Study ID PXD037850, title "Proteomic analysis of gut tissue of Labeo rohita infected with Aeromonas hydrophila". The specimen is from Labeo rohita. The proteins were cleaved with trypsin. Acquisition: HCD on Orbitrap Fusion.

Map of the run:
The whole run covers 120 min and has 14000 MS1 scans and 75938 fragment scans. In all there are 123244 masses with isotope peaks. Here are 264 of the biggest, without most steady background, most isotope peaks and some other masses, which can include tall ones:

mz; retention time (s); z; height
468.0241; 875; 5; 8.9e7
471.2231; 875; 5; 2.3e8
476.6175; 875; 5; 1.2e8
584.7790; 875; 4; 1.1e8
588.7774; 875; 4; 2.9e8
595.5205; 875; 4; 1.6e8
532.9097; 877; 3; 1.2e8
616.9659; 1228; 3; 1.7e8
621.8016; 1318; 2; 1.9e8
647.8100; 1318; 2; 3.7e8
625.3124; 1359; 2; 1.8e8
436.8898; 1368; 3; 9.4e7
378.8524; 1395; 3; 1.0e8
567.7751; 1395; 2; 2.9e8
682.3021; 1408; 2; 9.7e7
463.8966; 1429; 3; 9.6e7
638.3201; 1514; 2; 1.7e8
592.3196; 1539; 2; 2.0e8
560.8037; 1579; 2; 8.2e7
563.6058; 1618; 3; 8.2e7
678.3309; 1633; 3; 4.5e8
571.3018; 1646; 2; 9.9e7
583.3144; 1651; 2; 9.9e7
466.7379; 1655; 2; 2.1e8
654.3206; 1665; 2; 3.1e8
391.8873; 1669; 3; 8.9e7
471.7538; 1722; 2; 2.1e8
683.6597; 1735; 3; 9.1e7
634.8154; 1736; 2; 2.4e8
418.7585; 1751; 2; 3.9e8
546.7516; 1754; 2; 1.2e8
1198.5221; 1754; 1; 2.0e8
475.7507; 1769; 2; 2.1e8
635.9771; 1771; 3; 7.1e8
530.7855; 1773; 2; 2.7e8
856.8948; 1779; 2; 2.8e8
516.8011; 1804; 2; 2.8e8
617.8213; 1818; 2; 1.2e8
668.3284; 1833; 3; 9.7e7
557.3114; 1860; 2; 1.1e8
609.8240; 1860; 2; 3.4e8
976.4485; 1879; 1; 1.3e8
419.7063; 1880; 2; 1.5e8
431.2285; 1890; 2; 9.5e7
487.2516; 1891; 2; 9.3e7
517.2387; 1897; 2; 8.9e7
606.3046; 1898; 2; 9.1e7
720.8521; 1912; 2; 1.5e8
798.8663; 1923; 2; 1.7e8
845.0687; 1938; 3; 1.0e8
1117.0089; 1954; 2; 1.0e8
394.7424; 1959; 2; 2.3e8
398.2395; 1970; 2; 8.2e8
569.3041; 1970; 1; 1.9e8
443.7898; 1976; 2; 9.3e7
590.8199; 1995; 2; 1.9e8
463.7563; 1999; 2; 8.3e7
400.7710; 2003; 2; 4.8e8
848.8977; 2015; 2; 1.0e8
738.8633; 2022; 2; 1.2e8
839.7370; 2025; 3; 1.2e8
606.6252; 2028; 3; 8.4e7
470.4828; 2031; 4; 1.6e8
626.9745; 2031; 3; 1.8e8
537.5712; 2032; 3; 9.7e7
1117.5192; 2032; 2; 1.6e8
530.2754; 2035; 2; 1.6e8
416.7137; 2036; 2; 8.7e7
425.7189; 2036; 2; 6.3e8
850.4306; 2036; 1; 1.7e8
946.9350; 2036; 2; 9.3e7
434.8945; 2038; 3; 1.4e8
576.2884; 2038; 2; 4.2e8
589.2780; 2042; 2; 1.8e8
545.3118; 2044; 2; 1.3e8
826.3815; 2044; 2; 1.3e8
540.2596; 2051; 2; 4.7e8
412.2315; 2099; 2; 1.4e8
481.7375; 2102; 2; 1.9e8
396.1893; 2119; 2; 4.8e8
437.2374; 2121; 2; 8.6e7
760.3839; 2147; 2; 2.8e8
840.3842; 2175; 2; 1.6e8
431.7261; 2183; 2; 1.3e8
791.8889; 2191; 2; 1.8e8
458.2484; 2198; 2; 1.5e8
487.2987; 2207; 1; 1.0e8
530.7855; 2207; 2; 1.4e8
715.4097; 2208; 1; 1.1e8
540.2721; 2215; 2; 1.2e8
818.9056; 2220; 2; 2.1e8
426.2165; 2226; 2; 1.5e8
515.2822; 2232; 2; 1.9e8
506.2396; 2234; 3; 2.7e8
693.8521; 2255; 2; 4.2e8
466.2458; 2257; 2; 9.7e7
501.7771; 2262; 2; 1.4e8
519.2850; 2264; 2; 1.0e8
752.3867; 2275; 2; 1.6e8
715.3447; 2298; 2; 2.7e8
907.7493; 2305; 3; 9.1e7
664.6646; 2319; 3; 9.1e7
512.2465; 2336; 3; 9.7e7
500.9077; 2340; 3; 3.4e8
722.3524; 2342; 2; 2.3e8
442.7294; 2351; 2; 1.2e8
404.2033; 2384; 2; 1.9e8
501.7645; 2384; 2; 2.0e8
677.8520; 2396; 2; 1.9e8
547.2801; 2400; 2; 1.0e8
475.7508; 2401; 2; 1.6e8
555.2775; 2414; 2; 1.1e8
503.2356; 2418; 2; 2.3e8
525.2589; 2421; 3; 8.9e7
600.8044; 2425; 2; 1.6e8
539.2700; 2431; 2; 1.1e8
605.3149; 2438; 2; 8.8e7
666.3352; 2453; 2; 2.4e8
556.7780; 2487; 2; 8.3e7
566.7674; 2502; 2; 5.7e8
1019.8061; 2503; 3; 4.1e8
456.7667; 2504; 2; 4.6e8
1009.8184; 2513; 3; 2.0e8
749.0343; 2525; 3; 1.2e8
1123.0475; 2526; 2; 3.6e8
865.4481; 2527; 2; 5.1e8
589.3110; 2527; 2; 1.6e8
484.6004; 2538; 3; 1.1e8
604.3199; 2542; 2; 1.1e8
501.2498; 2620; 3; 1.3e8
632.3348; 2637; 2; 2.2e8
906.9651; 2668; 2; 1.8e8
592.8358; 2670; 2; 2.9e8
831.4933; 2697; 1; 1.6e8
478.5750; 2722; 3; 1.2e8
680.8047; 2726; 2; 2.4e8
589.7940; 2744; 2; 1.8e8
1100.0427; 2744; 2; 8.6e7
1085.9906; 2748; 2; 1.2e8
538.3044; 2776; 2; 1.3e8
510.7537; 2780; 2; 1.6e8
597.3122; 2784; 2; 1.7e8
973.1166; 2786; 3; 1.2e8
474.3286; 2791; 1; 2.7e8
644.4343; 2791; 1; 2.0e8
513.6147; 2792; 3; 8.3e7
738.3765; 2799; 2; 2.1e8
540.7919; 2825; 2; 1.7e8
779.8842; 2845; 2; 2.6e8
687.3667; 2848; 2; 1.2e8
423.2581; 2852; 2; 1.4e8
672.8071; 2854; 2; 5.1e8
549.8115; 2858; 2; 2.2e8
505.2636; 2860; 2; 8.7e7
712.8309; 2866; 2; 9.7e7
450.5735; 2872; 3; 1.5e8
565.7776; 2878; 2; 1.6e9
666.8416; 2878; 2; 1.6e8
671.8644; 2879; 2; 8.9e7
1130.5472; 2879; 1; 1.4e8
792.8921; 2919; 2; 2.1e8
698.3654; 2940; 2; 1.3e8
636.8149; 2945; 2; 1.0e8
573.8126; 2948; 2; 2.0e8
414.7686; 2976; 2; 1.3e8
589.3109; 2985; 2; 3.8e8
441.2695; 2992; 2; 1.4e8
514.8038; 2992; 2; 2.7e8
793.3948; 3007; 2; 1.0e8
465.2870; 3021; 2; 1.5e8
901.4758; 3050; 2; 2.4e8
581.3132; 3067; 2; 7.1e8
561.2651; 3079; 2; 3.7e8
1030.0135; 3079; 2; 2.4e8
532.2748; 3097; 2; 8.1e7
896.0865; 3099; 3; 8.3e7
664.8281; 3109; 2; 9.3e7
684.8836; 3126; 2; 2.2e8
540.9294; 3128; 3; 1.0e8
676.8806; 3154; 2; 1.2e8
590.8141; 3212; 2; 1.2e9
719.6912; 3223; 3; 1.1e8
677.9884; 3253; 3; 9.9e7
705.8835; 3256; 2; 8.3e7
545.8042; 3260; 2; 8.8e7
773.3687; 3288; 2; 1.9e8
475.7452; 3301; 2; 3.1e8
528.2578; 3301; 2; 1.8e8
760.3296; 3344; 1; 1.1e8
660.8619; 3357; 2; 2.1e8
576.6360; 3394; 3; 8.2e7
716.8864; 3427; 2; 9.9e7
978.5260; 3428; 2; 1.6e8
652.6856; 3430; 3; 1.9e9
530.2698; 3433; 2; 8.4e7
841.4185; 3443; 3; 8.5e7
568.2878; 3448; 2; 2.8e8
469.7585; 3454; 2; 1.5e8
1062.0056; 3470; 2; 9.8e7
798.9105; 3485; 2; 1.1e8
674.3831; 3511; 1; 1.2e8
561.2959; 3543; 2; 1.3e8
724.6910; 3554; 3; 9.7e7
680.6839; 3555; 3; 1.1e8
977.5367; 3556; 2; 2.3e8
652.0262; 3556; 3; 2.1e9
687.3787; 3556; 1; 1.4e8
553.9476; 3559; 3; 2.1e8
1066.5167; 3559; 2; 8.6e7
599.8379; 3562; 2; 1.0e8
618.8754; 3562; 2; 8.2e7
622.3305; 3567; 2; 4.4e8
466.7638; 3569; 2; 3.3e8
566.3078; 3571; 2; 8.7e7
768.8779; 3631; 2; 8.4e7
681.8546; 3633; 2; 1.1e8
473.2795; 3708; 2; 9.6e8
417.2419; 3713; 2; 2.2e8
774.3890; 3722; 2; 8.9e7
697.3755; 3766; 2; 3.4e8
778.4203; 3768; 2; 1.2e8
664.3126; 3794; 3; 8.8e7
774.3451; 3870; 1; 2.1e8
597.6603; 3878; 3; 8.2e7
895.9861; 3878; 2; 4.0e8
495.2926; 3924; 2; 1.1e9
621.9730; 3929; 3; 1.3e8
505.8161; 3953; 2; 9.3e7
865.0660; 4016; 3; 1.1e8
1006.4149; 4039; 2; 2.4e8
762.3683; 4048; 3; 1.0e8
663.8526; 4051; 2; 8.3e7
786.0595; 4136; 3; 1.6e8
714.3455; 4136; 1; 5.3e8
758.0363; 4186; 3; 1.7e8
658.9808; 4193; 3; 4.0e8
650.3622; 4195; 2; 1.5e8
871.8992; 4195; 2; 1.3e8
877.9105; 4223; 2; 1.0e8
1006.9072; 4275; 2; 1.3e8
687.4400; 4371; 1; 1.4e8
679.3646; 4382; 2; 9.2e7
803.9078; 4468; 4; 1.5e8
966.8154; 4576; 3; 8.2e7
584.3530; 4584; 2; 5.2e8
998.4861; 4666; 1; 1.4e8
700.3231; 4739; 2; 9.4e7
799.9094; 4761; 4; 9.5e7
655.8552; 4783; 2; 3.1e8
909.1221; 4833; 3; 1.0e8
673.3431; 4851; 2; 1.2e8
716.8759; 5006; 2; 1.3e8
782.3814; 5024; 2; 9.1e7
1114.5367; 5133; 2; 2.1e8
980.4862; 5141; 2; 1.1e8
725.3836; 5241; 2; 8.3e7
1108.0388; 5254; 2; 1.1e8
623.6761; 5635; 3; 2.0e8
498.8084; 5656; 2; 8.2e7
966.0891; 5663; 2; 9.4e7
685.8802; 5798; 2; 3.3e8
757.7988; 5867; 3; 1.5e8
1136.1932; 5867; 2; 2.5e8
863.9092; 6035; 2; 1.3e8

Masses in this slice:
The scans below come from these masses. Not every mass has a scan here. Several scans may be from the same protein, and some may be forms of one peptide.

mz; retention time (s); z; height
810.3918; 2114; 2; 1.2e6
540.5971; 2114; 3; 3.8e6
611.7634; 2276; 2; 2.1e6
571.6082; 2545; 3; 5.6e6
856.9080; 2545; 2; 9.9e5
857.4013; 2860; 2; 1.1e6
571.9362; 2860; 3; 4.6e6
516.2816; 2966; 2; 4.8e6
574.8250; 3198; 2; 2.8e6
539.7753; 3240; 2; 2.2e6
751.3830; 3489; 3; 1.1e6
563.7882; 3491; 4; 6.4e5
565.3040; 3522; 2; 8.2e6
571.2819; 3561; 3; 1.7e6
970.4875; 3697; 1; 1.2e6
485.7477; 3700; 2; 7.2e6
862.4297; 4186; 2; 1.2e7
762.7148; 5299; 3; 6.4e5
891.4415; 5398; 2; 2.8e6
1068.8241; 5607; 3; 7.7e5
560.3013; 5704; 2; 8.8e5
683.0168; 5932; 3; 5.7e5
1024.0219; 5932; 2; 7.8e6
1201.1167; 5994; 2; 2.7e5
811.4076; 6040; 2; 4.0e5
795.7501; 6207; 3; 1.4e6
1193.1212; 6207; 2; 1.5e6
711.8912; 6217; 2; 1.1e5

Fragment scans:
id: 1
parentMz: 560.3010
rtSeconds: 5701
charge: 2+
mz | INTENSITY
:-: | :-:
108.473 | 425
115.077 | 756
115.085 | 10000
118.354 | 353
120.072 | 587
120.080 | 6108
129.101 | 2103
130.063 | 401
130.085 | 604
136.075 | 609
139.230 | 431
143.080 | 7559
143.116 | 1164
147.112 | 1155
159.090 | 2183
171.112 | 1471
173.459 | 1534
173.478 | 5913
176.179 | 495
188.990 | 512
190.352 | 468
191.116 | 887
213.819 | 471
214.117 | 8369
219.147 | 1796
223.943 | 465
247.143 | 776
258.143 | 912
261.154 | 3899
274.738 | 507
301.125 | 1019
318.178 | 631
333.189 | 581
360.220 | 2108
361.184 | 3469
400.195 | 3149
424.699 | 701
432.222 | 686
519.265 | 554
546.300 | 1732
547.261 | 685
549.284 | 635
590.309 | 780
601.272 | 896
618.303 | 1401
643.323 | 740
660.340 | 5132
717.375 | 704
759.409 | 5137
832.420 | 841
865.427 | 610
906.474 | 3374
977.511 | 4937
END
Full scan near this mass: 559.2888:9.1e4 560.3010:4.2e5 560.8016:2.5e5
Annotated peaks: y1 at 147.11, y2 at 261.15, y3 at 360.22, y4 at 546.30, y5 at 660.34, y6 at 759.41, y7 at 906.47, y8 at 977.51, b1 at 143.08, b2 at 214.12, b3 at 361.18, y1-H2O at 129.10, y1-NH3 at 130.09, a1 at 115.09, a3 at 333.19, internal FV-CO at 219.15, internal FV at 247.14, internal NW at 301.13, internal AFV at 318.18, internal VNW at 400.20, internal AFVN at 432.22, internal FVNW at 547.26, F immonium at 120.08, W immonium at 159.09
Proposed peptide: (carb)-VAFVNWVNK [90%]
Source protein: Plastin-2 (ROHU_026910, A0A498MAX9)

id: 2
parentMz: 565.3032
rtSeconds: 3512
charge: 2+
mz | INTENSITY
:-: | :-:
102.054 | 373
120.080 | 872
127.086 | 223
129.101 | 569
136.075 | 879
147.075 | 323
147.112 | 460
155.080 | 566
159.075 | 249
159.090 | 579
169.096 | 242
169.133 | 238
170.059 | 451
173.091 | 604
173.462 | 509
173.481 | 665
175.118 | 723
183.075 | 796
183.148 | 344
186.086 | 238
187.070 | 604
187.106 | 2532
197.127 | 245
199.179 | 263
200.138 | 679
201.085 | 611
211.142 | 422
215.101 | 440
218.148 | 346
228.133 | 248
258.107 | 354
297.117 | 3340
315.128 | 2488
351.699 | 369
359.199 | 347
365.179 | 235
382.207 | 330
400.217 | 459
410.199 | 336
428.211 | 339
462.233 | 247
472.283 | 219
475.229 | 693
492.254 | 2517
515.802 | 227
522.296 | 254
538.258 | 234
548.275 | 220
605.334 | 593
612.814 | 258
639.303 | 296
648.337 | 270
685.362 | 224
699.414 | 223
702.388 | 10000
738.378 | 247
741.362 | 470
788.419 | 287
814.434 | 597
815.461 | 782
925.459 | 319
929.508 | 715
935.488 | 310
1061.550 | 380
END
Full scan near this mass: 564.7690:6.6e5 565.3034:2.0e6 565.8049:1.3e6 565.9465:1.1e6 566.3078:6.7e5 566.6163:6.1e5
Annotated peaks: y1 at 175.12, y4 at 492.25, y5 at 605.33, y6 at 702.39, y6++ at 351.70, y8 at 929.51, b2 at 201.09, b3 at 315.13, b4 at 428.21, y4-NH3 at 475.23, y6-NH3 at 685.36, b2-H2O at 183.08, b3-H2O at 297.12, b4-H2O at 410.20, a1 at 102.05, a2 at 173.09, a4 at 400.22, internal PG-CO at 127.09, internal PG at 155.08, internal LP-CO at 183.15, internal AN at 186.09, internal NL-CO at 200.14, internal LP at 211.14, internal NL at 228.13, Y immonium at 136.08
Proposed peptide: EANLPLPGYR [99%]
Source protein: Plastin-2 (ROHU_026910, A0A498MAX9)

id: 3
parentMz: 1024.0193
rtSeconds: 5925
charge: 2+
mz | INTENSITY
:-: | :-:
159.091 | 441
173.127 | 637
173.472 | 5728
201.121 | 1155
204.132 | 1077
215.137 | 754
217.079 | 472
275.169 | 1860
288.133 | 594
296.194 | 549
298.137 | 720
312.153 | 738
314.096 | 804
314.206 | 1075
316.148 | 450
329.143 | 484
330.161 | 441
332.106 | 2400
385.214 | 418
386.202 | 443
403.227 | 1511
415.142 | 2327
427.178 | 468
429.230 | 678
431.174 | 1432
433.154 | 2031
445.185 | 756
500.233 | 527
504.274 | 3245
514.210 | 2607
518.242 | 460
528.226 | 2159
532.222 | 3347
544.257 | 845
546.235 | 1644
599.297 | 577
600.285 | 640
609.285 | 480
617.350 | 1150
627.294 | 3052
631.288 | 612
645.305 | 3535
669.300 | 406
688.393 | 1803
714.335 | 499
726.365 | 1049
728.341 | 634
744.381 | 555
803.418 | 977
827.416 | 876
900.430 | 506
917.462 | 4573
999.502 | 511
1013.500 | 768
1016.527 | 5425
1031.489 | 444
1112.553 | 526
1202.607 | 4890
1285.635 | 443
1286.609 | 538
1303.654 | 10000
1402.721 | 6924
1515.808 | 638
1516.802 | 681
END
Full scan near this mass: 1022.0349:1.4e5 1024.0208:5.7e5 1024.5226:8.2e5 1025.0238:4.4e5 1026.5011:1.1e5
Annotated peaks: y2 at 204.13, y3 at 275.17, y4 at 403.23, y5 at 504.27, y7 at 688.39, y8 at 803.42, y9 at 917.46, y10 at 1016.53, y11 at 1202.61, y12 at 1303.65, y13 at 1402.72, y14 at 1515.81, b2 at 201.12, b3 at 316.15, b4 at 431.17, b5 at 532.22, b6 at 645.31, b9 at 1031.49, y4-H2O at 385.21, y4-NH3 at 386.20, y9-NH3 at 900.43, y10-NH3 at 999.50, y12-H2O at 1285.64, b3-H2O at 298.14, b5-H2O at 514.21, b6-H2O at 627.29, b7-H2O at 726.37, b8-H2O at 827.42, b10-H2O at 1112.55, a2 at 173.13, internal TI at 215.14, internal TD at 217.08, internal TW at 288.13, internal TIV-H2O at 296.19, internal DTI-H2O at 312.15, internal TDD-H2O at 314.10, internal TIV at 314.21, internal VND at 329.14, internal DTI at 330.16, internal TDD at 332.11, internal DTIV at 429.23, internal TDDT at 433.15, W immonium at 159.09, y14 M+1 at 1516.80
Proposed peptide: VTDDTIVTWVNDALTQAGK [99%]
Source protein: Plastin-2 (ROHU_026910, A0A498MAX9)

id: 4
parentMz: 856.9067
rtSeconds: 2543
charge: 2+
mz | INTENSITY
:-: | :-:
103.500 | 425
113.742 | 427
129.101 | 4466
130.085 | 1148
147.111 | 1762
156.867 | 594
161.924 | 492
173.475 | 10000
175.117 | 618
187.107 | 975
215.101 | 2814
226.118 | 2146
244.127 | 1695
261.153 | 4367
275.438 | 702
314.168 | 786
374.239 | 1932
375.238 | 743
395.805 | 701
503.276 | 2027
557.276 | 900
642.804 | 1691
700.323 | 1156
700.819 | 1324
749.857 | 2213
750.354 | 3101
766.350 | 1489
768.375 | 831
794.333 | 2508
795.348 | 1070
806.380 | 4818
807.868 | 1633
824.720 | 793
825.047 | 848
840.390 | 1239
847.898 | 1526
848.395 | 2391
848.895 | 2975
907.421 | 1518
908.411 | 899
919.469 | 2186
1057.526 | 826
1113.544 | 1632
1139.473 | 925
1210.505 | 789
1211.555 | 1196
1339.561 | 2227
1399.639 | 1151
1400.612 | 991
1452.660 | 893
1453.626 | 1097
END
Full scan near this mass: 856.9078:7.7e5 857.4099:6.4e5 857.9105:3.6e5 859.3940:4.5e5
Annotated peaks: y1 at 147.11, y2 at 261.15, y3 at 374.24, y4 at 503.28, y7 at 806.38, y8 at 919.47, y10 at 1113.54, y10++ at 557.28, y12++ at 642.80, y13 at 1399.64, y13++ at 700.32, y14++ at 749.86, b2 at 215.10, b3 at 314.17, b8 at 794.33, b9 at 907.42, b12 at 1210.51, b13 at 1339.56, b14 at 1452.66, y1-H2O at 129.10, y1-NH3 at 130.09, y2-NH3 at 244.13, a2 at 187.11, precursor-H2O++ at 847.90, precursor-NH3++ at 848.40, y13++ M+1 at 700.82, y14++ M+1 at 750.35, precursor-NH3++ M+1 at 848.90
Proposed peptide: VDVDGNGHISTDELNK [99%]
Source protein: Plastin-2 (ROHU_026910, A0A498MAX9)

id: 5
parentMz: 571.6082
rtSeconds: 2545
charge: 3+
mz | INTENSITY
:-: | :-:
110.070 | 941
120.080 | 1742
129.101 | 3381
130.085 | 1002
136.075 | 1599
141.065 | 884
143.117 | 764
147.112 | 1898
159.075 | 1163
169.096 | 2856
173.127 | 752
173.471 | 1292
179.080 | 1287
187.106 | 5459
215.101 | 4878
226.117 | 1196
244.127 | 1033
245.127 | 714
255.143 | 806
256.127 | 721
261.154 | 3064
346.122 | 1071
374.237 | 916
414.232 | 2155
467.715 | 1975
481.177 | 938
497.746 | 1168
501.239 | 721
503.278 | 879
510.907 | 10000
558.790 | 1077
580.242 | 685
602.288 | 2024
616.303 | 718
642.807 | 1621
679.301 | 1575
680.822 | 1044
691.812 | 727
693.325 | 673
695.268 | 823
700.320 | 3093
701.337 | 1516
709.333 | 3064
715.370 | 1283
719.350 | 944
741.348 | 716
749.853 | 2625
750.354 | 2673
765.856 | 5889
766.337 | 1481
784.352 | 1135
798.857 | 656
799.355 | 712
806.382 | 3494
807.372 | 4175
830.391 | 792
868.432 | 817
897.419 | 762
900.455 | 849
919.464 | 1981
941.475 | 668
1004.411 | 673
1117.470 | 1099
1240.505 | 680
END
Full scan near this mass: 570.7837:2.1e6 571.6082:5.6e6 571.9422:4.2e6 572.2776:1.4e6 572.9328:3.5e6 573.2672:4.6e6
Same neutral mass as scan 4, at another charge and at about the same time. The peaks in common include scan 4's y2, y3, y4, y7, y8, y12++, y13++ and y14++.
Annotated peaks: y1 at 147.11, y2 at 261.15, y3 at 374.24, y4 at 503.28, y6 at 719.35, y7 at 806.38, y8 at 919.46, y12++ at 642.81, y13++ at 700.32, y14++ at 749.85, y15++ at 807.37, b2 at 215.10, y1-H2O at 129.10, y1-NH3 at 130.09, y2-NH3 at 244.13, y6-H2O at 701.34, y13-NH3++ at 691.81, y14-NH3++ at 741.35, y15-NH3++ at 798.86, a2 at 187.11, internal TDE at 346.12, H immonium at 110.07, y14++ M+1 at 750.35, y15-NH3++ M+1 at 799.36
Proposed peptide: VDVDGNGHISTDELNK [99%]
Source protein: Plastin-2 (ROHU_026910, A0A498MAX9)

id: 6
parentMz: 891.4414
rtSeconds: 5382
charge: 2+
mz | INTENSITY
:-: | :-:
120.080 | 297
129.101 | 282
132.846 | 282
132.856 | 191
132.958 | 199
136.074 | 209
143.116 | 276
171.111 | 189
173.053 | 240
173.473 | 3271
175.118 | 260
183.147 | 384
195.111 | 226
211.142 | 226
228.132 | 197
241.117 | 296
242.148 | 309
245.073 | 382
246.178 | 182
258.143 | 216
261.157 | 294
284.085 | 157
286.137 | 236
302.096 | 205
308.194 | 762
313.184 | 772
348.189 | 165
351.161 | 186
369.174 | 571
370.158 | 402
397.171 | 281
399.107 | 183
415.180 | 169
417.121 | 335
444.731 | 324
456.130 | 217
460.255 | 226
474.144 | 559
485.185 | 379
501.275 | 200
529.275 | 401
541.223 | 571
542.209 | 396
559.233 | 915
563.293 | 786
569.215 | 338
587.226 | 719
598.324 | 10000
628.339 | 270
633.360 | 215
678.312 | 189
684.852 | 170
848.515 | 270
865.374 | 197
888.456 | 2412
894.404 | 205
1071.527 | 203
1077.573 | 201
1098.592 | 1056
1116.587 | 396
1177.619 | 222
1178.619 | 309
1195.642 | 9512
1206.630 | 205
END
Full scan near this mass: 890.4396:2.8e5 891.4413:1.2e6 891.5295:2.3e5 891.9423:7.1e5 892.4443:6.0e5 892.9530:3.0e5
Annotated peaks: y1 at 175.12, y5 at 563.29, y6 at 678.31, y8 at 888.46, y8++ at 444.73, y9++ at 501.28, y10 at 1098.59, y11 at 1195.64, y11++ at 598.32, b2 at 173.05, b3 at 302.10, b4 at 417.12, b5 at 474.14, b6 at 587.23, y11-NH3 at 1178.62, b3-H2O at 284.09, b4-H2O at 399.11, b5-H2O at 456.13, b6-H2O at 569.22, a6 at 559.23, internal GI-CO at 143.12, internal GI at 171.11, internal IP-CO at 183.15, internal PP at 195.11, internal IP at 211.14, internal DE at 245.07, internal SGI at 258.14, internal DGI at 286.14, internal IPP at 308.19, internal EDGI at 415.18, internal PPIPID at 633.36
Proposed peptide: GDEDGIPPIPIDMSGIR [99%]
Source protein: Plastin-2 (ROHU_026910, A0A498MAX9)

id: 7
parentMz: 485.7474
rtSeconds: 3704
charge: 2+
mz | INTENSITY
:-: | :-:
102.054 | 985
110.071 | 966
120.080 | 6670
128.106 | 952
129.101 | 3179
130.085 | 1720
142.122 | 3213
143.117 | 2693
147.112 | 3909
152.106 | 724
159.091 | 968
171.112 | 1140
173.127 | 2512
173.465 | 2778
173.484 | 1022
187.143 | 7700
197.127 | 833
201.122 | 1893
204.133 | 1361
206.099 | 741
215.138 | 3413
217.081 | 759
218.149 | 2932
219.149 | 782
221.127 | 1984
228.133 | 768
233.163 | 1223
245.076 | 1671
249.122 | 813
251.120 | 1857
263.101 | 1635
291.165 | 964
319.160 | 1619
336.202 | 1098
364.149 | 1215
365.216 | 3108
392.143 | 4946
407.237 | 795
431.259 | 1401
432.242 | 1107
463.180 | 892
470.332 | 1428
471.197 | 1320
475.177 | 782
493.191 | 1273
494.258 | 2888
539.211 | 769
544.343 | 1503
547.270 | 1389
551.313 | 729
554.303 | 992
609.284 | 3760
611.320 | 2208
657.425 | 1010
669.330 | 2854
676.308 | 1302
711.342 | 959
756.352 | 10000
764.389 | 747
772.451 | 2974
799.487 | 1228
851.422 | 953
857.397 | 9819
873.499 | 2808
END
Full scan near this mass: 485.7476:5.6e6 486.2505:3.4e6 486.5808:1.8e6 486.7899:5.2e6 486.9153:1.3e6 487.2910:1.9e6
Annotated peaks: y1 at 147.11, y2 at 218.15, y3 at 365.22, y4 at 494.26, y5 at 609.28, y6 at 756.35, y7 at 857.40, b2 at 215.14, y1-H2O at 129.10, y1-NH3 at 130.09, y2-NH3 at 201.12, b2-H2O at 197.13, a2 at 187.14, internal DE-CO at 217.08, internal TF-CO at 221.13, internal DE at 245.08, internal TF at 249.12, internal FD at 263.10, internal TFD at 364.15, internal FDE at 392.14, internal DEFA at 463.18, internal TFDE at 493.19, internal FDEF at 539.21, E immonium at 102.05, F immonium at 120.08
Proposed peptide: ITFDEFAK [99%]
Source protein: Plastin-2 (ROHU_026910, A0A498MAX9)

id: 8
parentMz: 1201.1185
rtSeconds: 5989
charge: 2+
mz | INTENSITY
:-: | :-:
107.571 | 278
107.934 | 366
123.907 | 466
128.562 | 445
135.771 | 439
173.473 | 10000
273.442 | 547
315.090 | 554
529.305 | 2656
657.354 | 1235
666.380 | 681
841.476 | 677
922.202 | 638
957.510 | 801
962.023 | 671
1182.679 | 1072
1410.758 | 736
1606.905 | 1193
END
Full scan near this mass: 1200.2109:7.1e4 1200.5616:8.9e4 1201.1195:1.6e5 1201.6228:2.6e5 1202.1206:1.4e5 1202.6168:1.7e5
Annotated peaks: y5 at 529.31, y8 at 841.48, y11 at 1182.68, y15 at 1606.91
Proposed peptide: DGSISTSM(ox)PVLDLIDAIQPGSIR [60%]; alternatively anything else [40%]
Source protein: Plastin-2 (ROHU_026910, A0A498MAX9), if the peptide is right

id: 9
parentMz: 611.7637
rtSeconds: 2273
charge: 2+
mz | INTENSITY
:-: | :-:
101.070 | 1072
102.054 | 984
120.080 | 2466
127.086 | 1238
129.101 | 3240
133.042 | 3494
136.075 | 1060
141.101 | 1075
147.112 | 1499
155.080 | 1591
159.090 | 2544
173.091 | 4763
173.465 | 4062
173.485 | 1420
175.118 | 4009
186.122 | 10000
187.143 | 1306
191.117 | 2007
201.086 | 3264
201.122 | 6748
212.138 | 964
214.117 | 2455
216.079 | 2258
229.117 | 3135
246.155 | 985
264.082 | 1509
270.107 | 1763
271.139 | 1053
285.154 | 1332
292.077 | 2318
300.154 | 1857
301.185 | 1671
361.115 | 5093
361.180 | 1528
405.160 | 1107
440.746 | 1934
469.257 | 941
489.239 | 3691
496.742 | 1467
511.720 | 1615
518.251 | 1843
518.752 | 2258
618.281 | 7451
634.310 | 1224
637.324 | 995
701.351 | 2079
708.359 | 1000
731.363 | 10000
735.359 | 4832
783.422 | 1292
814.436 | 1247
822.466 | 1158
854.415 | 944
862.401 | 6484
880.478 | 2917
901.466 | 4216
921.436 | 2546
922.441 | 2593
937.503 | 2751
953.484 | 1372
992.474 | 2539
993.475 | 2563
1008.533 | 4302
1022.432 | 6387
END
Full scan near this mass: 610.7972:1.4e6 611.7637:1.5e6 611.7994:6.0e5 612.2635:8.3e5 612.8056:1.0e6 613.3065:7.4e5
Annotated peaks: y1 at 175.12, y3 at 361.18, y4 at 489.24, y5 at 618.28, y6 at 731.36, y7 at 862.40, y8 at 1022.43, y8++ at 511.72, b2 at 201.09, b3 at 361.12, a2 at 173.09, internal C(cam)ML at 405.16, Q immonium at 101.07, E immonium at 102.05, C(cam) immonium at 133.04
Proposed peptide: AEC(cam)MLEQADR [99%]
Source protein: Plastin-2 (ROHU_026910, A0A498MAX9)
Likely also present: DIAWTEDSKR (2+, m/z 610.80): b2 at 229.12, b3 at 300.15, y5 at 634.31, y6 at 735.36, y7 at 921.44, y8 at 992.47

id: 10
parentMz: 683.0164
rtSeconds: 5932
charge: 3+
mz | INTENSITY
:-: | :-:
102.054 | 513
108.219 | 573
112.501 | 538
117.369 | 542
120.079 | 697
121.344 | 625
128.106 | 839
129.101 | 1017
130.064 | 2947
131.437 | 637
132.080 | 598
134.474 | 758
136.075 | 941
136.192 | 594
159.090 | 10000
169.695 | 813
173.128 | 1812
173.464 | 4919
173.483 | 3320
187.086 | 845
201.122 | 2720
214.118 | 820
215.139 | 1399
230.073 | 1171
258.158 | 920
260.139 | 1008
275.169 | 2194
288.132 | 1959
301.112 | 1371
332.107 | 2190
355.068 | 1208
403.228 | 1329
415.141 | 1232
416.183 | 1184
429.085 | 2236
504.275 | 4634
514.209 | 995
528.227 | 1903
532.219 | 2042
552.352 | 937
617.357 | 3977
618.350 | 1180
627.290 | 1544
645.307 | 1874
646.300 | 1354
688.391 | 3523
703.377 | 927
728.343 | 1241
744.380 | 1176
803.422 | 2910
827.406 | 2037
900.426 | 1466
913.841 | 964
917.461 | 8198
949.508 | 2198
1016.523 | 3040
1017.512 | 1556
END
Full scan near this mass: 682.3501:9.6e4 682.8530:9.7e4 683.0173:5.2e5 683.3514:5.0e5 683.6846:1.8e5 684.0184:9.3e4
The same neutral mass as scan 3, in a different charge state and at about the same time. The peaks in common include scan 3's b6, y3, y4, y5, y7, y8, y9 and y10.
Annotated peaks: y3 at 275.17, y4 at 403.23, y5 at 504.28, y6 at 617.36, y7 at 688.39, y8 at 803.42, y9 at 917.46, y10 at 1016.52, b2 at 201.12, b5 at 532.22, b6 at 645.31, b7 at 744.38, y1-H2O at 129.10, y9-NH3 at 900.43, b5-H2O at 514.21, b6-H2O at 627.29, b8-H2O at 827.41, a2 at 173.13, internal VN at 214.12, internal TI at 215.14, internal ND at 230.07, internal TW-CO at 260.14, internal TW at 288.13, internal NDA at 301.11, internal TDD at 332.11, W immonium at 159.09
Proposed peptide: VTDDTIVTWVNDALTQAGK [99%]
Source protein: Plastin-2 (ROHU_026910, A0A498MAX9)

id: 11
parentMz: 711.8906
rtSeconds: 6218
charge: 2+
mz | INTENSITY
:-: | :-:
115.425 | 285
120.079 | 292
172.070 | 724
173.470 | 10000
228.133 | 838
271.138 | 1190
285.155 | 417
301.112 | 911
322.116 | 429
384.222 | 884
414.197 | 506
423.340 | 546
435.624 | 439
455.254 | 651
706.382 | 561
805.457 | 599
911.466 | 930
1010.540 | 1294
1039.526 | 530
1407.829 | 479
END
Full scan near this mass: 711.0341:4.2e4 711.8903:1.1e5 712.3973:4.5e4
Annotated peaks: y6 at 706.38, y7 at 805.46, b2 at 271.14, b3 at 384.22, b4 at 455.25, F immonium at 120.08
Proposed peptide: (carb)-LNLAYVANLFNK [40%]; alternatively anything else [60%]
Source protein: Plastin-2 (ROHU_026910, A0A498MAX9), if the peptide is right

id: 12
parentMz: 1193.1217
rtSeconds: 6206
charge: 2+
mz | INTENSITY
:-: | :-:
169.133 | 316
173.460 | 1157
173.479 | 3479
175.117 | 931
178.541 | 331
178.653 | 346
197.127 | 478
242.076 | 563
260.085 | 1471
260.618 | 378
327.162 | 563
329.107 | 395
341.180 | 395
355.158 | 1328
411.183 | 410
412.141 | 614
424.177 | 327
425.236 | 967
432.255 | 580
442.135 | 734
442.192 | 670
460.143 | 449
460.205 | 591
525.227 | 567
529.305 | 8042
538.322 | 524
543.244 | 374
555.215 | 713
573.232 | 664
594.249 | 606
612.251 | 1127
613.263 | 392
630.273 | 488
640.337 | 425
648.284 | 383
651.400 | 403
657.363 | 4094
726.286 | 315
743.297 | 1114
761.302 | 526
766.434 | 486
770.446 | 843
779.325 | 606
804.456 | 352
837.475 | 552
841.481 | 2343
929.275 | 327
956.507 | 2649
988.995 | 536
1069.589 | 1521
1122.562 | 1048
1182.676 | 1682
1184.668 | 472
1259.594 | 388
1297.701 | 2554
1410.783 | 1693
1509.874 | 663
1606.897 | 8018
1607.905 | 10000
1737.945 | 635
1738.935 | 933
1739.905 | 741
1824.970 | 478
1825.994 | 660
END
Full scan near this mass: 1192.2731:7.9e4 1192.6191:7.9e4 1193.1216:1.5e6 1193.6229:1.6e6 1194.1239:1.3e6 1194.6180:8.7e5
Annotated peaks: y1 at 175.12, y4 at 432.26, y5 at 529.31, y6 at 657.36, y7 at 770.45, y8 at 841.48, y9 at 956.51, y10 at 1069.59, y11 at 1182.68, y12 at 1297.70, y13 at 1410.78, y15 at 1606.90, y16 at 1737.95, y17 at 1824.97, b3 at 260.09, b5 at 460.21, b7 at 648.28, b8 at 779.33, y6-NH3 at 640.34, b3-H2O at 242.08, b4-H2O at 355.16, b5-H2O at 442.19, b7-H2O at 630.27, b8-H2O at 761.30, internal PV-CO at 169.13, internal PV at 197.13, internal PVLD at 425.24, internal PVLDL at 538.32, internal PVLDLI at 651.40, y15 M+1 at 1607.91, y16 M+1 at 1738.94
Proposed peptide: DGSISTSMPVLDLIDAIQPGSIR [99%]
Source protein: Plastin-2 (ROHU_026910, A0A498MAX9)

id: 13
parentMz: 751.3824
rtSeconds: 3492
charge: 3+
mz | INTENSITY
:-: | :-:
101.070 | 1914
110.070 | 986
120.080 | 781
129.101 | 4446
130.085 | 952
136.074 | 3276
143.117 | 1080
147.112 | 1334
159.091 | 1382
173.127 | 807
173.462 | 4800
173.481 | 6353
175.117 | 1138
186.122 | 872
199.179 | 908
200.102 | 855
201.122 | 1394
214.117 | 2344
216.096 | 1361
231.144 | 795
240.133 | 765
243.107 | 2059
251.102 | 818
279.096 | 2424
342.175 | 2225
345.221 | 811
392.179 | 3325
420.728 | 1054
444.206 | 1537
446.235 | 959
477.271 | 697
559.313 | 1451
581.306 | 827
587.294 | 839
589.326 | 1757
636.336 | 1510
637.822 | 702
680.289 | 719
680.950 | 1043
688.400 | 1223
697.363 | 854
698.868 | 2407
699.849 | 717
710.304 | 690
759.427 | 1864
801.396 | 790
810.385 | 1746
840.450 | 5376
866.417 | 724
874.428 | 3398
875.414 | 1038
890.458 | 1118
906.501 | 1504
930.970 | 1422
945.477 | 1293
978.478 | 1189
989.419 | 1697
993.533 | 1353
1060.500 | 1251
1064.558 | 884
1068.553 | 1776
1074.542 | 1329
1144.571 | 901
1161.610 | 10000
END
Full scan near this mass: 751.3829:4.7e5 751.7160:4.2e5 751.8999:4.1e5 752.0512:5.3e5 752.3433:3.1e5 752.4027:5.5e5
Annotated peaks: y1 at 147.11, y4 at 446.24, y5 at 559.31, y8 at 945.48, y9 at 1060.50, y11++ at 637.82, y14++ at 810.39, y15++ at 874.43, y16++ at 930.97, b2 at 279.10, b3 at 392.18, b8 at 978.48, y1-H2O at 129.10, y1-NH3 at 130.09, y2-NH3 at 201.12, y14-H2O++ at 801.40, b9-NH3 at 1074.54, a2 at 251.10, Y immonium at 136.07
Proposed peptide: YDLLKTEDLTDEEKLNNAK [90%]
Source protein: Plastin-2 (ROHU_026910, A0A498MAX9)
Likely also present: VNQPASFAVSLNGAK (2+, m/z 751.90): b2 at 214.12, b3 at 342.18, y6 at 589.33, y8 at 759.43, y9 at 906.50, y10 at 993.53, y11 at 1064.56, y12 at 1161.61

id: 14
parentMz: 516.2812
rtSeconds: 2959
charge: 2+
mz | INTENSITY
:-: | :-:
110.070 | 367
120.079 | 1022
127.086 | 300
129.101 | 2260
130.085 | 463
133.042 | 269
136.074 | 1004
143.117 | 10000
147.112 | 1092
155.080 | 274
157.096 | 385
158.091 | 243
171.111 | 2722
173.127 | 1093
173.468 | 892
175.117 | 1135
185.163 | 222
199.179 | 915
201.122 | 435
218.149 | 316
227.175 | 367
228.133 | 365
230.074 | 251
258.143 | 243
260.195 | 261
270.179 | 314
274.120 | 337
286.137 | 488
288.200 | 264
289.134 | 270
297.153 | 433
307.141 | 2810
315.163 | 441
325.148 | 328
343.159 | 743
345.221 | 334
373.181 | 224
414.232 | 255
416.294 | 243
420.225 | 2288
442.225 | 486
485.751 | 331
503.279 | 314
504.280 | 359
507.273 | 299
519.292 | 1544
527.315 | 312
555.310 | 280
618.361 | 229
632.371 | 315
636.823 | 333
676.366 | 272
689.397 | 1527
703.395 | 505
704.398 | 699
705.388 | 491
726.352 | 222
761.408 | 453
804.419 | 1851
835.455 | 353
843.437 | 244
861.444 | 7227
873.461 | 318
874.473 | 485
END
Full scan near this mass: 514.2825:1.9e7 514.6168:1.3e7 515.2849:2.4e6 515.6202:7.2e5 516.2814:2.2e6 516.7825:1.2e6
Annotated peaks: y1 at 147.11, y2 at 307.14, y3 at 420.23, y4 at 519.29, y5 at 632.37, y6 at 689.40, y7 at 804.42, y8 at 861.44, b2 at 171.11, b3 at 228.13, b4 at 343.16, y1-H2O at 129.10, y1-NH3 at 130.09, y8-H2O at 843.44, b4-H2O at 325.15, a2 at 143.12, a4 at 315.16, precursor-H2O++ at 507.27, internal VG at 157.10, internal GDG at 230.07, internal GIV at 270.18, internal LC(cam) at 274.12, internal DGI at 286.14, C(cam) immonium at 133.04
Proposed peptide: AVGDGIVLC(cam)K [99%]
Source protein: Plastin-2 (ROHU_026910, A0A498MAX9)

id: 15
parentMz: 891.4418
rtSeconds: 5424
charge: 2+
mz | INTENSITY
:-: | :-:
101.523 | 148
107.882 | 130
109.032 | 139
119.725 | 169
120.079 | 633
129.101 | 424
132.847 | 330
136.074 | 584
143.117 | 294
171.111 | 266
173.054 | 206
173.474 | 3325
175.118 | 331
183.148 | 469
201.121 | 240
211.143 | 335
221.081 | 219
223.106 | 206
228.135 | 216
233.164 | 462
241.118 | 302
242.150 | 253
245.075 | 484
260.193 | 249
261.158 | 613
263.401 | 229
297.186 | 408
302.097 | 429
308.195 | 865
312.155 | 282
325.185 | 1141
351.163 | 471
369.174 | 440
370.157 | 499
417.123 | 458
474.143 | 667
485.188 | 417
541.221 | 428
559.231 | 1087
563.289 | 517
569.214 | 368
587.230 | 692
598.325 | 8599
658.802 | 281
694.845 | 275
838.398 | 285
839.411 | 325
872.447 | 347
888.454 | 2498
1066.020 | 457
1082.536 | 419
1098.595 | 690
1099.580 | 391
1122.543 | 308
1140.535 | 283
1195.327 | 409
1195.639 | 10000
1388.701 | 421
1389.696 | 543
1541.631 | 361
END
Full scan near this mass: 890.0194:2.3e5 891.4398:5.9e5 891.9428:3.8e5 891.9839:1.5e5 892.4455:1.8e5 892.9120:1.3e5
The same precursor as scan 6. Shared peaks include that scan's b5, b6, y1, y5, y8, y10, y11 and y11++.
Annotated peaks: y1 at 175.12, y5 at 563.29, y8 at 888.45, y10 at 1098.60, y11 at 1195.64, y11++ at 598.33, b2 at 173.05, b3 at 302.10, b4 at 417.12, b5 at 474.14, b6 at 587.23, b6-H2O at 569.21, a6 at 559.23, internal GI-CO at 143.12, internal GI at 171.11, internal IP-CO at 183.15, internal IP at 211.14, internal DE at 245.08, internal IPP at 308.20
Proposed peptide: GDEDGIPPIPIDMSGIR [99%]
Source protein: Plastin-2 (ROHU_026910, A0A498MAX9)

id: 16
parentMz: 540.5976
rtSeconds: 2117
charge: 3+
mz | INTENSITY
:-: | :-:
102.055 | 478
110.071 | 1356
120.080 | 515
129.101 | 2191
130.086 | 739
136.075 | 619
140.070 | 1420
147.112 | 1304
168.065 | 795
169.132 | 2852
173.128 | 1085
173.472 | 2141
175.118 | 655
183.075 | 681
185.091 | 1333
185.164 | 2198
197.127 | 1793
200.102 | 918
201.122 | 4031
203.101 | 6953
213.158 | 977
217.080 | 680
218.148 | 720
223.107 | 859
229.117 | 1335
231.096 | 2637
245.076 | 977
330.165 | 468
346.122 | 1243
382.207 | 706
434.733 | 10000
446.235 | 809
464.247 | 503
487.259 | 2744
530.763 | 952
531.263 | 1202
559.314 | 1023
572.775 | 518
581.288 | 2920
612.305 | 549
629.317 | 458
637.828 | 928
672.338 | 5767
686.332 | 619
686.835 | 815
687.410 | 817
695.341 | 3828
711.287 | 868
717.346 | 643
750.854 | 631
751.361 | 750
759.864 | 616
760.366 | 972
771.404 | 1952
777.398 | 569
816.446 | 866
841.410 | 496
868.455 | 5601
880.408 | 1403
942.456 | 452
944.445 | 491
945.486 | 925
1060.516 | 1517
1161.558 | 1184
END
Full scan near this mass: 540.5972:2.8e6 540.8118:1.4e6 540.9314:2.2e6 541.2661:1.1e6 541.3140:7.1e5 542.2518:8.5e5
Against scan 13, this peptide measures about 632.35 Da lighter. The peaks in common include that scan's y1, y4, y5, y8, y9 and y11++. Moved by the same mass: scan 13's b8 to 346.12 (b3 here).
Annotated peaks: y1 at 147.11, y2 at 218.15, y4 at 446.24, y5 at 559.31, y6 at 687.41, y7 at 816.45, y8 at 945.49, y9 at 1060.52, y9++ at 530.76, y10 at 1161.56, y10++ at 581.29, y11++ at 637.83, y12++ at 695.34, y13++ at 759.86, b2 at 231.10, b3 at 346.12, y1-H2O at 129.10, y1-NH3 at 130.09, y2-NH3 at 201.12, y8-H2O++ at 464.25, y10-NH3++ at 572.78, y11-NH3++ at 629.32, y12-H2O++ at 686.33, y12-NH3++ at 686.84, y13-H2O++ at 750.85, a2 at 203.10, internal DLT at 330.17, E immonium at 102.06, y9++ M+1 at 531.26, y13-H2O++ M+1 at 751.36, y13++ M+1 at 760.37
Proposed peptide: TEDLTDEEKLNNAK [99%]
Source protein: Plastin-2 (ROHU_026910, A0A498MAX9)

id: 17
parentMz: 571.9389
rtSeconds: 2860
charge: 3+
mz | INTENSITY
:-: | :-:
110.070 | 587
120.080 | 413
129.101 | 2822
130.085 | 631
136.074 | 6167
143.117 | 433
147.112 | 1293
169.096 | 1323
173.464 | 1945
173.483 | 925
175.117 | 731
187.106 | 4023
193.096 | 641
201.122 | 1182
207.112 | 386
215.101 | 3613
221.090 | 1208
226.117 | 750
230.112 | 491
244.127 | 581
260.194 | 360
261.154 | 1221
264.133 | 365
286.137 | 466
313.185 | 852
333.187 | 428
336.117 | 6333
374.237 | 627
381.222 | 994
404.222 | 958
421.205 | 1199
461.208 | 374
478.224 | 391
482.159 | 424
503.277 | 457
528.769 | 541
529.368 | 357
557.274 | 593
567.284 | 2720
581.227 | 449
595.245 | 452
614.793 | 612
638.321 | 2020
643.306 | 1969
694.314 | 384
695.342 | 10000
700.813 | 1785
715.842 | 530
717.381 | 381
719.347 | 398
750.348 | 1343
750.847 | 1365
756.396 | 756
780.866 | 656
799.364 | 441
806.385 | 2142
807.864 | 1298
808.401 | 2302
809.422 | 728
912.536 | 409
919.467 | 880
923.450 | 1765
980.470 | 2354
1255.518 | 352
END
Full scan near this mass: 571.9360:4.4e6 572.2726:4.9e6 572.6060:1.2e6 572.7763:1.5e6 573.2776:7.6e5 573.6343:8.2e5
Relative to scan 5, this peptide measures about 0.99 Da heavier. Shared peaks include scan 5's b2, y1, y2, y3, y4, y6, y7 and y8. Moved by the same mass, divided by the ion's charge: that scan's y12++ to 643.31, y13++ to 700.81, y14++ to 750.35, y15++ to 807.86.
Annotated peaks: y1 at 147.11, y2 at 261.15, y3 at 374.24, y4 at 503.28, y6 at 719.35, y7 at 806.39, y8 at 919.47, y9++ at 528.77, y10++ at 557.27, y11++ at 614.79, y12++ at 643.31, y13++ at 700.81, y14++ at 750.35, y15++ at 807.86, b2 at 215.10, y1-H2O at 129.10, y1-NH3 at 130.09, y2-NH3 at 244.13, a2 at 187.11, H immonium at 110.07, y14++ M+1 at 750.85
Proposed peptide: VDVDGN(deam)GHISTDELNK [98%]
Source protein: Plastin-2 (ROHU_026910, A0A498MAX9)

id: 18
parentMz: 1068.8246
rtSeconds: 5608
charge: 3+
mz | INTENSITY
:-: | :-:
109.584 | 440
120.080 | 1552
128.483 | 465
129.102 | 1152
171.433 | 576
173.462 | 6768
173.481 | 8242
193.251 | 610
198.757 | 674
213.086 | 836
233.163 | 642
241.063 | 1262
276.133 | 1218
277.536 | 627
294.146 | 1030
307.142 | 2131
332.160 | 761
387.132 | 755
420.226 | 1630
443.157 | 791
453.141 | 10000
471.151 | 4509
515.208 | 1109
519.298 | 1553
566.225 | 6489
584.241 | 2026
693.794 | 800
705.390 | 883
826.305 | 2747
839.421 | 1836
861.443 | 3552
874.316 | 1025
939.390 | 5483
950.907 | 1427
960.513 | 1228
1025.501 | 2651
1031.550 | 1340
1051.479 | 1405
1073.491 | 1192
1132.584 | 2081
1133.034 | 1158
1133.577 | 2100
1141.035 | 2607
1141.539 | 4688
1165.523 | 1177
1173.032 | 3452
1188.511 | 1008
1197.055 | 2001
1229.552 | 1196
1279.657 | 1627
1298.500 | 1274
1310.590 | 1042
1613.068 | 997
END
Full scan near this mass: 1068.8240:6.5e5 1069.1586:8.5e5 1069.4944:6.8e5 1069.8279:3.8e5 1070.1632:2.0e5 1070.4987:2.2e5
Relative to scan 14, the neutral mass is about 2172.90 Da heavier. The peaks in common include scan 14's y2, y3, y4 and y8.
Annotated peaks: y2 at 307.14, y3 at 420.23, y4 at 519.30, y8 at 861.44, y9 at 960.51, y10 at 1031.55, y11 at 1132.58, y12 at 1279.66, b7 at 826.31, b8 at 939.39, b11 at 1298.50, y1-H2O at 129.10, internal PSTND at 515.21, F immonium at 120.08
Proposed peptide: DADC(cam)QHVLPM(ox)DPSTNDLFTAVGDGIVLC(cam)K [90%]
Source protein: Plastin-2 (ROHU_026910, A0A498MAX9)

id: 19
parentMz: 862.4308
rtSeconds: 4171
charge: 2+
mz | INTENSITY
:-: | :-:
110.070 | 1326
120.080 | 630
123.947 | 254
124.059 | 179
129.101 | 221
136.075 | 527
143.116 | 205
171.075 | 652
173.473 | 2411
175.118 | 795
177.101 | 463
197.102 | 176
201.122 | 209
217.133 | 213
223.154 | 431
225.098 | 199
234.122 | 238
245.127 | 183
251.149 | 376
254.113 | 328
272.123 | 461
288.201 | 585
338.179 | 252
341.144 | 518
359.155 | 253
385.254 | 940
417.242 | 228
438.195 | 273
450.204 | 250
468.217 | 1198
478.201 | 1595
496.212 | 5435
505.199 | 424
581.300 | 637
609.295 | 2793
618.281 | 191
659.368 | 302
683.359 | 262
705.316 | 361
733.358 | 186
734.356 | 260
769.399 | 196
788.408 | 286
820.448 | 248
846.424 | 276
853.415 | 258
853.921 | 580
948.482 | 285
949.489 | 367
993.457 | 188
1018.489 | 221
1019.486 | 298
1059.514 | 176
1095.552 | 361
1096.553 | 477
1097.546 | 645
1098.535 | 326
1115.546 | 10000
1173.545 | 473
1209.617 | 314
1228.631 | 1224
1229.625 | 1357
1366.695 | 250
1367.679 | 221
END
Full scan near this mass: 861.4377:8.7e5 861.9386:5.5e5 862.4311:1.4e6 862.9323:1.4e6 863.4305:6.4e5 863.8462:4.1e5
Annotated peaks: y1 at 175.12, y2 at 288.20, y3 at 417.24, y5 at 659.37, y6 at 788.41, y8 at 1018.49, y9 at 1115.55, y10 at 1228.63, b2 at 171.08, b3 at 272.12, b4 at 359.16, b5 at 496.21, b6 at 609.30, y9-H2O at 1097.55, y9-NH3 at 1098.54, b3-H2O at 254.11, b4-H2O at 341.14, b5-H2O at 478.20, a5 at 468.22, a6 at 581.30, precursor-H2O++ at 853.42, internal SH-CO at 197.10, internal HI-CO at 223.15, internal SH at 225.10, internal HI at 251.15, internal SHI at 338.18, H immonium at 110.07, y10 M+1 at 1229.63
Proposed peptide: (ac)-AGTSHIPTEELEELR [99%]
Source protein: Plastin-2 (ROHU_026910, A0A498MAX9)

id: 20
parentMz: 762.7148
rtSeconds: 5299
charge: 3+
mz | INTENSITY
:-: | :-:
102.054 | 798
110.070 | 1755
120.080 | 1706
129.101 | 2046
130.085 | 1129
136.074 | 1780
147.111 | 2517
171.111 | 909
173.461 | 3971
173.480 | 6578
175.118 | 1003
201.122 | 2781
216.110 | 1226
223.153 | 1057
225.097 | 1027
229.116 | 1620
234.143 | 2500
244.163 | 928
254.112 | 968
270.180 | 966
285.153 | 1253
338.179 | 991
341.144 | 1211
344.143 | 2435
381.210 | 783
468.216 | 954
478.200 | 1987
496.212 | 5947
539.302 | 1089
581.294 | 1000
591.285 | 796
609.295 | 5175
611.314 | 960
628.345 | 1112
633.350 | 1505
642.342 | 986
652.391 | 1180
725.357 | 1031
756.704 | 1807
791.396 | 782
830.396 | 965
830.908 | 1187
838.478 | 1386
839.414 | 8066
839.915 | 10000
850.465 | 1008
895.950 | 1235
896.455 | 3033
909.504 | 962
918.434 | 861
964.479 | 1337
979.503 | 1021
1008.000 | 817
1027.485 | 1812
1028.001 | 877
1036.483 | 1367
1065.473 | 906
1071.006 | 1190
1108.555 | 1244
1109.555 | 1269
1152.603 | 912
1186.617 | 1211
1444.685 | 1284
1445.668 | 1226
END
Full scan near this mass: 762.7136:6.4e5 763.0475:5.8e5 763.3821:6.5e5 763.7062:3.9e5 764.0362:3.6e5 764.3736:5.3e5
Compared with scan 19, the neutral mass is about 562.28 Da heavier. The peaks in common include scan 19's b5 and b6. Moved by the same mass: that scan's y2 to 850.47 (y7 here), y3 to 979.50 (y8 here).
Annotated peaks: y1 at 147.11, y2 at 234.14, y3 at 381.21, y5 at 581.29, y7 at 850.47, y8 at 979.50, y9 at 1108.56, y10++ at 611.31, y14++ at 839.41, y15++ at 895.95, y16++ at 964.48, y17++ at 1008.00, b5 at 496.21, b6 at 609.30, b10 at 1065.47, y1-H2O at 129.10, y1-NH3 at 130.09, y14-NH3++ at 830.91, b3-H2O at 254.11, b4-H2O at 341.14, b5-H2O at 478.20, b6-H2O at 591.29, b9-H2O at 918.43, a5 at 468.22, precursor-H2O+++ at 756.70, internal SH at 225.10, internal SHI at 338.18, E immonium at 102.05, H immonium at 110.07, F immonium at 120.08, y14++ M+1 at 839.92, y9 M+1 at 1109.56
Proposed peptide: (ac)-AGTSHIPTEELEELREAFSK [99%]
Source protein: Plastin-2 (ROHU_026910, A0A498MAX9)

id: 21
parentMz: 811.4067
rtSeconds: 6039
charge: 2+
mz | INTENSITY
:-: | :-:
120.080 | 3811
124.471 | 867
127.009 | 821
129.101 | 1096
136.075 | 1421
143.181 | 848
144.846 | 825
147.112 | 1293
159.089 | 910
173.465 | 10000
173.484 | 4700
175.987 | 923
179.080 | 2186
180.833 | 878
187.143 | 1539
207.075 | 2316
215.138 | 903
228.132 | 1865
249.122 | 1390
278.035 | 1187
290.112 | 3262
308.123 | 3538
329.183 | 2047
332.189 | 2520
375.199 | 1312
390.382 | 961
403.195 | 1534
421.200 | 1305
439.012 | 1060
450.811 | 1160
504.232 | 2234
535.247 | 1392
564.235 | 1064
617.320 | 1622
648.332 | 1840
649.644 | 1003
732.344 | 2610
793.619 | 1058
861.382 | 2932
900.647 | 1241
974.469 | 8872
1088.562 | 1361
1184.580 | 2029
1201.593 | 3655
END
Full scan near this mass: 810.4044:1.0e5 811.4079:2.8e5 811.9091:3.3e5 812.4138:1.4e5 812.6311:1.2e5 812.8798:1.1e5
Annotated peaks: y1 at 147.11, y3 at 332.19, y5 at 504.23, y6 at 617.32, y7 at 732.34, y8 at 861.38, y9 at 974.47, y11 at 1201.59, b1 at 207.08, b2 at 308.12, b3 at 421.20, b4 at 535.25, b5 at 648.33, y1-H2O at 129.10, y11-NH3 at 1184.58, b2-H2O at 290.11, b3-H2O at 403.20, a1 at 179.08, internal TL-CO at 187.14, internal TL at 215.14, internal LN at 228.13, Y immonium at 136.08
Proposed peptide: (carb)-YTLNILEDLGDGQK [90%]
Source protein: Plastin-2 (ROHU_026910, A0A498MAX9)

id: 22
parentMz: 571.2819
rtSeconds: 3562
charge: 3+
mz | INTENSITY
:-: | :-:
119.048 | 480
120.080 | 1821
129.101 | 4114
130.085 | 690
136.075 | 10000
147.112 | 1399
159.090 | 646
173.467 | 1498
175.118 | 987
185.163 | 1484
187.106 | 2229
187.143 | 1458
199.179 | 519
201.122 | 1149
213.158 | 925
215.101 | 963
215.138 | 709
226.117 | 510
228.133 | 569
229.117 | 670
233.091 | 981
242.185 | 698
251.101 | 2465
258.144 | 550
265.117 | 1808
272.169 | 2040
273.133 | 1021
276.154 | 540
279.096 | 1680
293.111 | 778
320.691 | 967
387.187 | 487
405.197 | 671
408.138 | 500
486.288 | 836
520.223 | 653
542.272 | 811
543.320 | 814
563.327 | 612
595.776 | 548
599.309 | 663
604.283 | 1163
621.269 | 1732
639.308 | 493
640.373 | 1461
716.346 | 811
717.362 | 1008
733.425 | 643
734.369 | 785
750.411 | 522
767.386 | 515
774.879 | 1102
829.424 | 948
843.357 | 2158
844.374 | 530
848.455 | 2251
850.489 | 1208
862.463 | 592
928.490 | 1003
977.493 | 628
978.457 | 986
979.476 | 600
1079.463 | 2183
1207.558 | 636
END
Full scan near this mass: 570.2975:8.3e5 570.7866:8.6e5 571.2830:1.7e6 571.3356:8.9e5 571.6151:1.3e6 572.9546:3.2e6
Compared with scan 13, the neutral mass is about 540.30 Da lighter. Recurring here: that scan's b2 and y1. Shifted by that mass, divided by the ion's charge: scan 13's y15++ to 604.28 (y10++ here).
Annotated peaks: y1 at 147.11, y2 at 276.15, y3 at 405.20, y4 at 520.22, y5 at 621.27, y9 at 1079.46, y10 at 1207.56, y10++ at 604.28, y12++ at 717.36, y13++ at 774.88, b2 at 279.10, y1-H2O at 129.10, y1-NH3 at 130.09, y2-H2O at 258.14, y3-H2O at 387.19, y6-H2O at 716.35, y10-NH3++ at 595.78, a2 at 251.10, Y immonium at 136.08
Proposed peptide: YDLLKTEDLTDEEK [99%]
Source protein: Plastin-2 (ROHU_026910, A0A498MAX9)

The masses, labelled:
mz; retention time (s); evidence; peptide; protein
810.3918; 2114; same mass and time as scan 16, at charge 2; TEDLTDEEKLNNAK; Plastin-2 (A0A498MAX9)
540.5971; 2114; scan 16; TEDLTDEEKLNNAK; Plastin-2 (A0A498MAX9)
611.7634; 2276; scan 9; AEC(cam)MLEQADR; Plastin-2 (A0A498MAX9)
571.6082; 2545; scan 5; VDVDGNGHISTDELNK; Plastin-2 (A0A498MAX9)
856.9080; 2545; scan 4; VDVDGNGHISTDELNK; Plastin-2 (A0A498MAX9)
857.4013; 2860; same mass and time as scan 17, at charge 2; VDVDGN(deam)GHISTDELNK; Plastin-2 (A0A498MAX9)
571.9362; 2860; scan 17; VDVDGN(deam)GHISTDELNK; Plastin-2 (A0A498MAX9)
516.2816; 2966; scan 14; AVGDGIVLC(cam)K; Plastin-2 (A0A498MAX9)
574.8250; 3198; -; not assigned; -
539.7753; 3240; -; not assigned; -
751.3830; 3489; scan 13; YDLLKTEDLTDEEKLNNAK; Plastin-2 (A0A498MAX9)
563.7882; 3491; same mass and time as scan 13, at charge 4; YDLLKTEDLTDEEKLNNAK; Plastin-2 (A0A498MAX9)
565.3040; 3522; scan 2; EANLPLPGYR; Plastin-2 (A0A498MAX9)
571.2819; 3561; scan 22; YDLLKTEDLTDEEK; Plastin-2 (A0A498MAX9)
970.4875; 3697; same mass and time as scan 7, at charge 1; ITFDEFAK; Plastin-2 (A0A498MAX9)
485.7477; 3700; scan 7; ITFDEFAK; Plastin-2 (A0A498MAX9)
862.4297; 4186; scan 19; (ac)-AGTSHIPTEELEELR; Plastin-2 (A0A498MAX9)
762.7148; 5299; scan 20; (ac)-AGTSHIPTEELEELREAFSK; Plastin-2 (A0A498MAX9)
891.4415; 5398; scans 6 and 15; GDEDGIPPIPIDMSGIR; Plastin-2 (A0A498MAX9)
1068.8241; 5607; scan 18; DADC(cam)QHVLPM(ox)DPSTNDLFTAVGDGIVLC(cam)K; Plastin-2 (A0A498MAX9)
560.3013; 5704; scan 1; (carb)-VAFVNWVNK; Plastin-2 (A0A498MAX9)
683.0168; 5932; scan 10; VTDDTIVTWVNDALTQAGK; Plastin-2 (A0A498MAX9)
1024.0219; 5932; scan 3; VTDDTIVTWVNDALTQAGK; Plastin-2 (A0A498MAX9)
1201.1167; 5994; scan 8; DGSISTSM(ox)PVLDLIDAIQPGSIR (uncertain); Plastin-2 (A0A498MAX9), if the peptide is right
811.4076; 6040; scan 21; (carb)-YTLNILEDLGDGQK; Plastin-2 (A0A498MAX9)
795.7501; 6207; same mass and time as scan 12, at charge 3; DGSISTSMPVLDLIDAIQPGSIR; Plastin-2 (A0A498MAX9)
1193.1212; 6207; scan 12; DGSISTSMPVLDLIDAIQPGSIR; Plastin-2 (A0A498MAX9)
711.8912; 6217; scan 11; (carb)-LNLAYVANLFNK (only a guess); Plastin-2 (A0A498MAX9), if the peptide is right

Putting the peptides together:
- Scans 1, 2, 3, 4, 5, 6, 7, 9, 10, 12, 13, 14, 15, 16, 17, 18, 19, 20, 21 and 22: 16 peptides of Plastin-2 (ROHU_026910, A0A498MAX9). These scans cover residues 2-37, 41-50, 70-77, 123-131, 136-164, 309-325, 333-342, 501-533 and 541-582 of its 625 residues. Scans 8 and 11 may belong here too.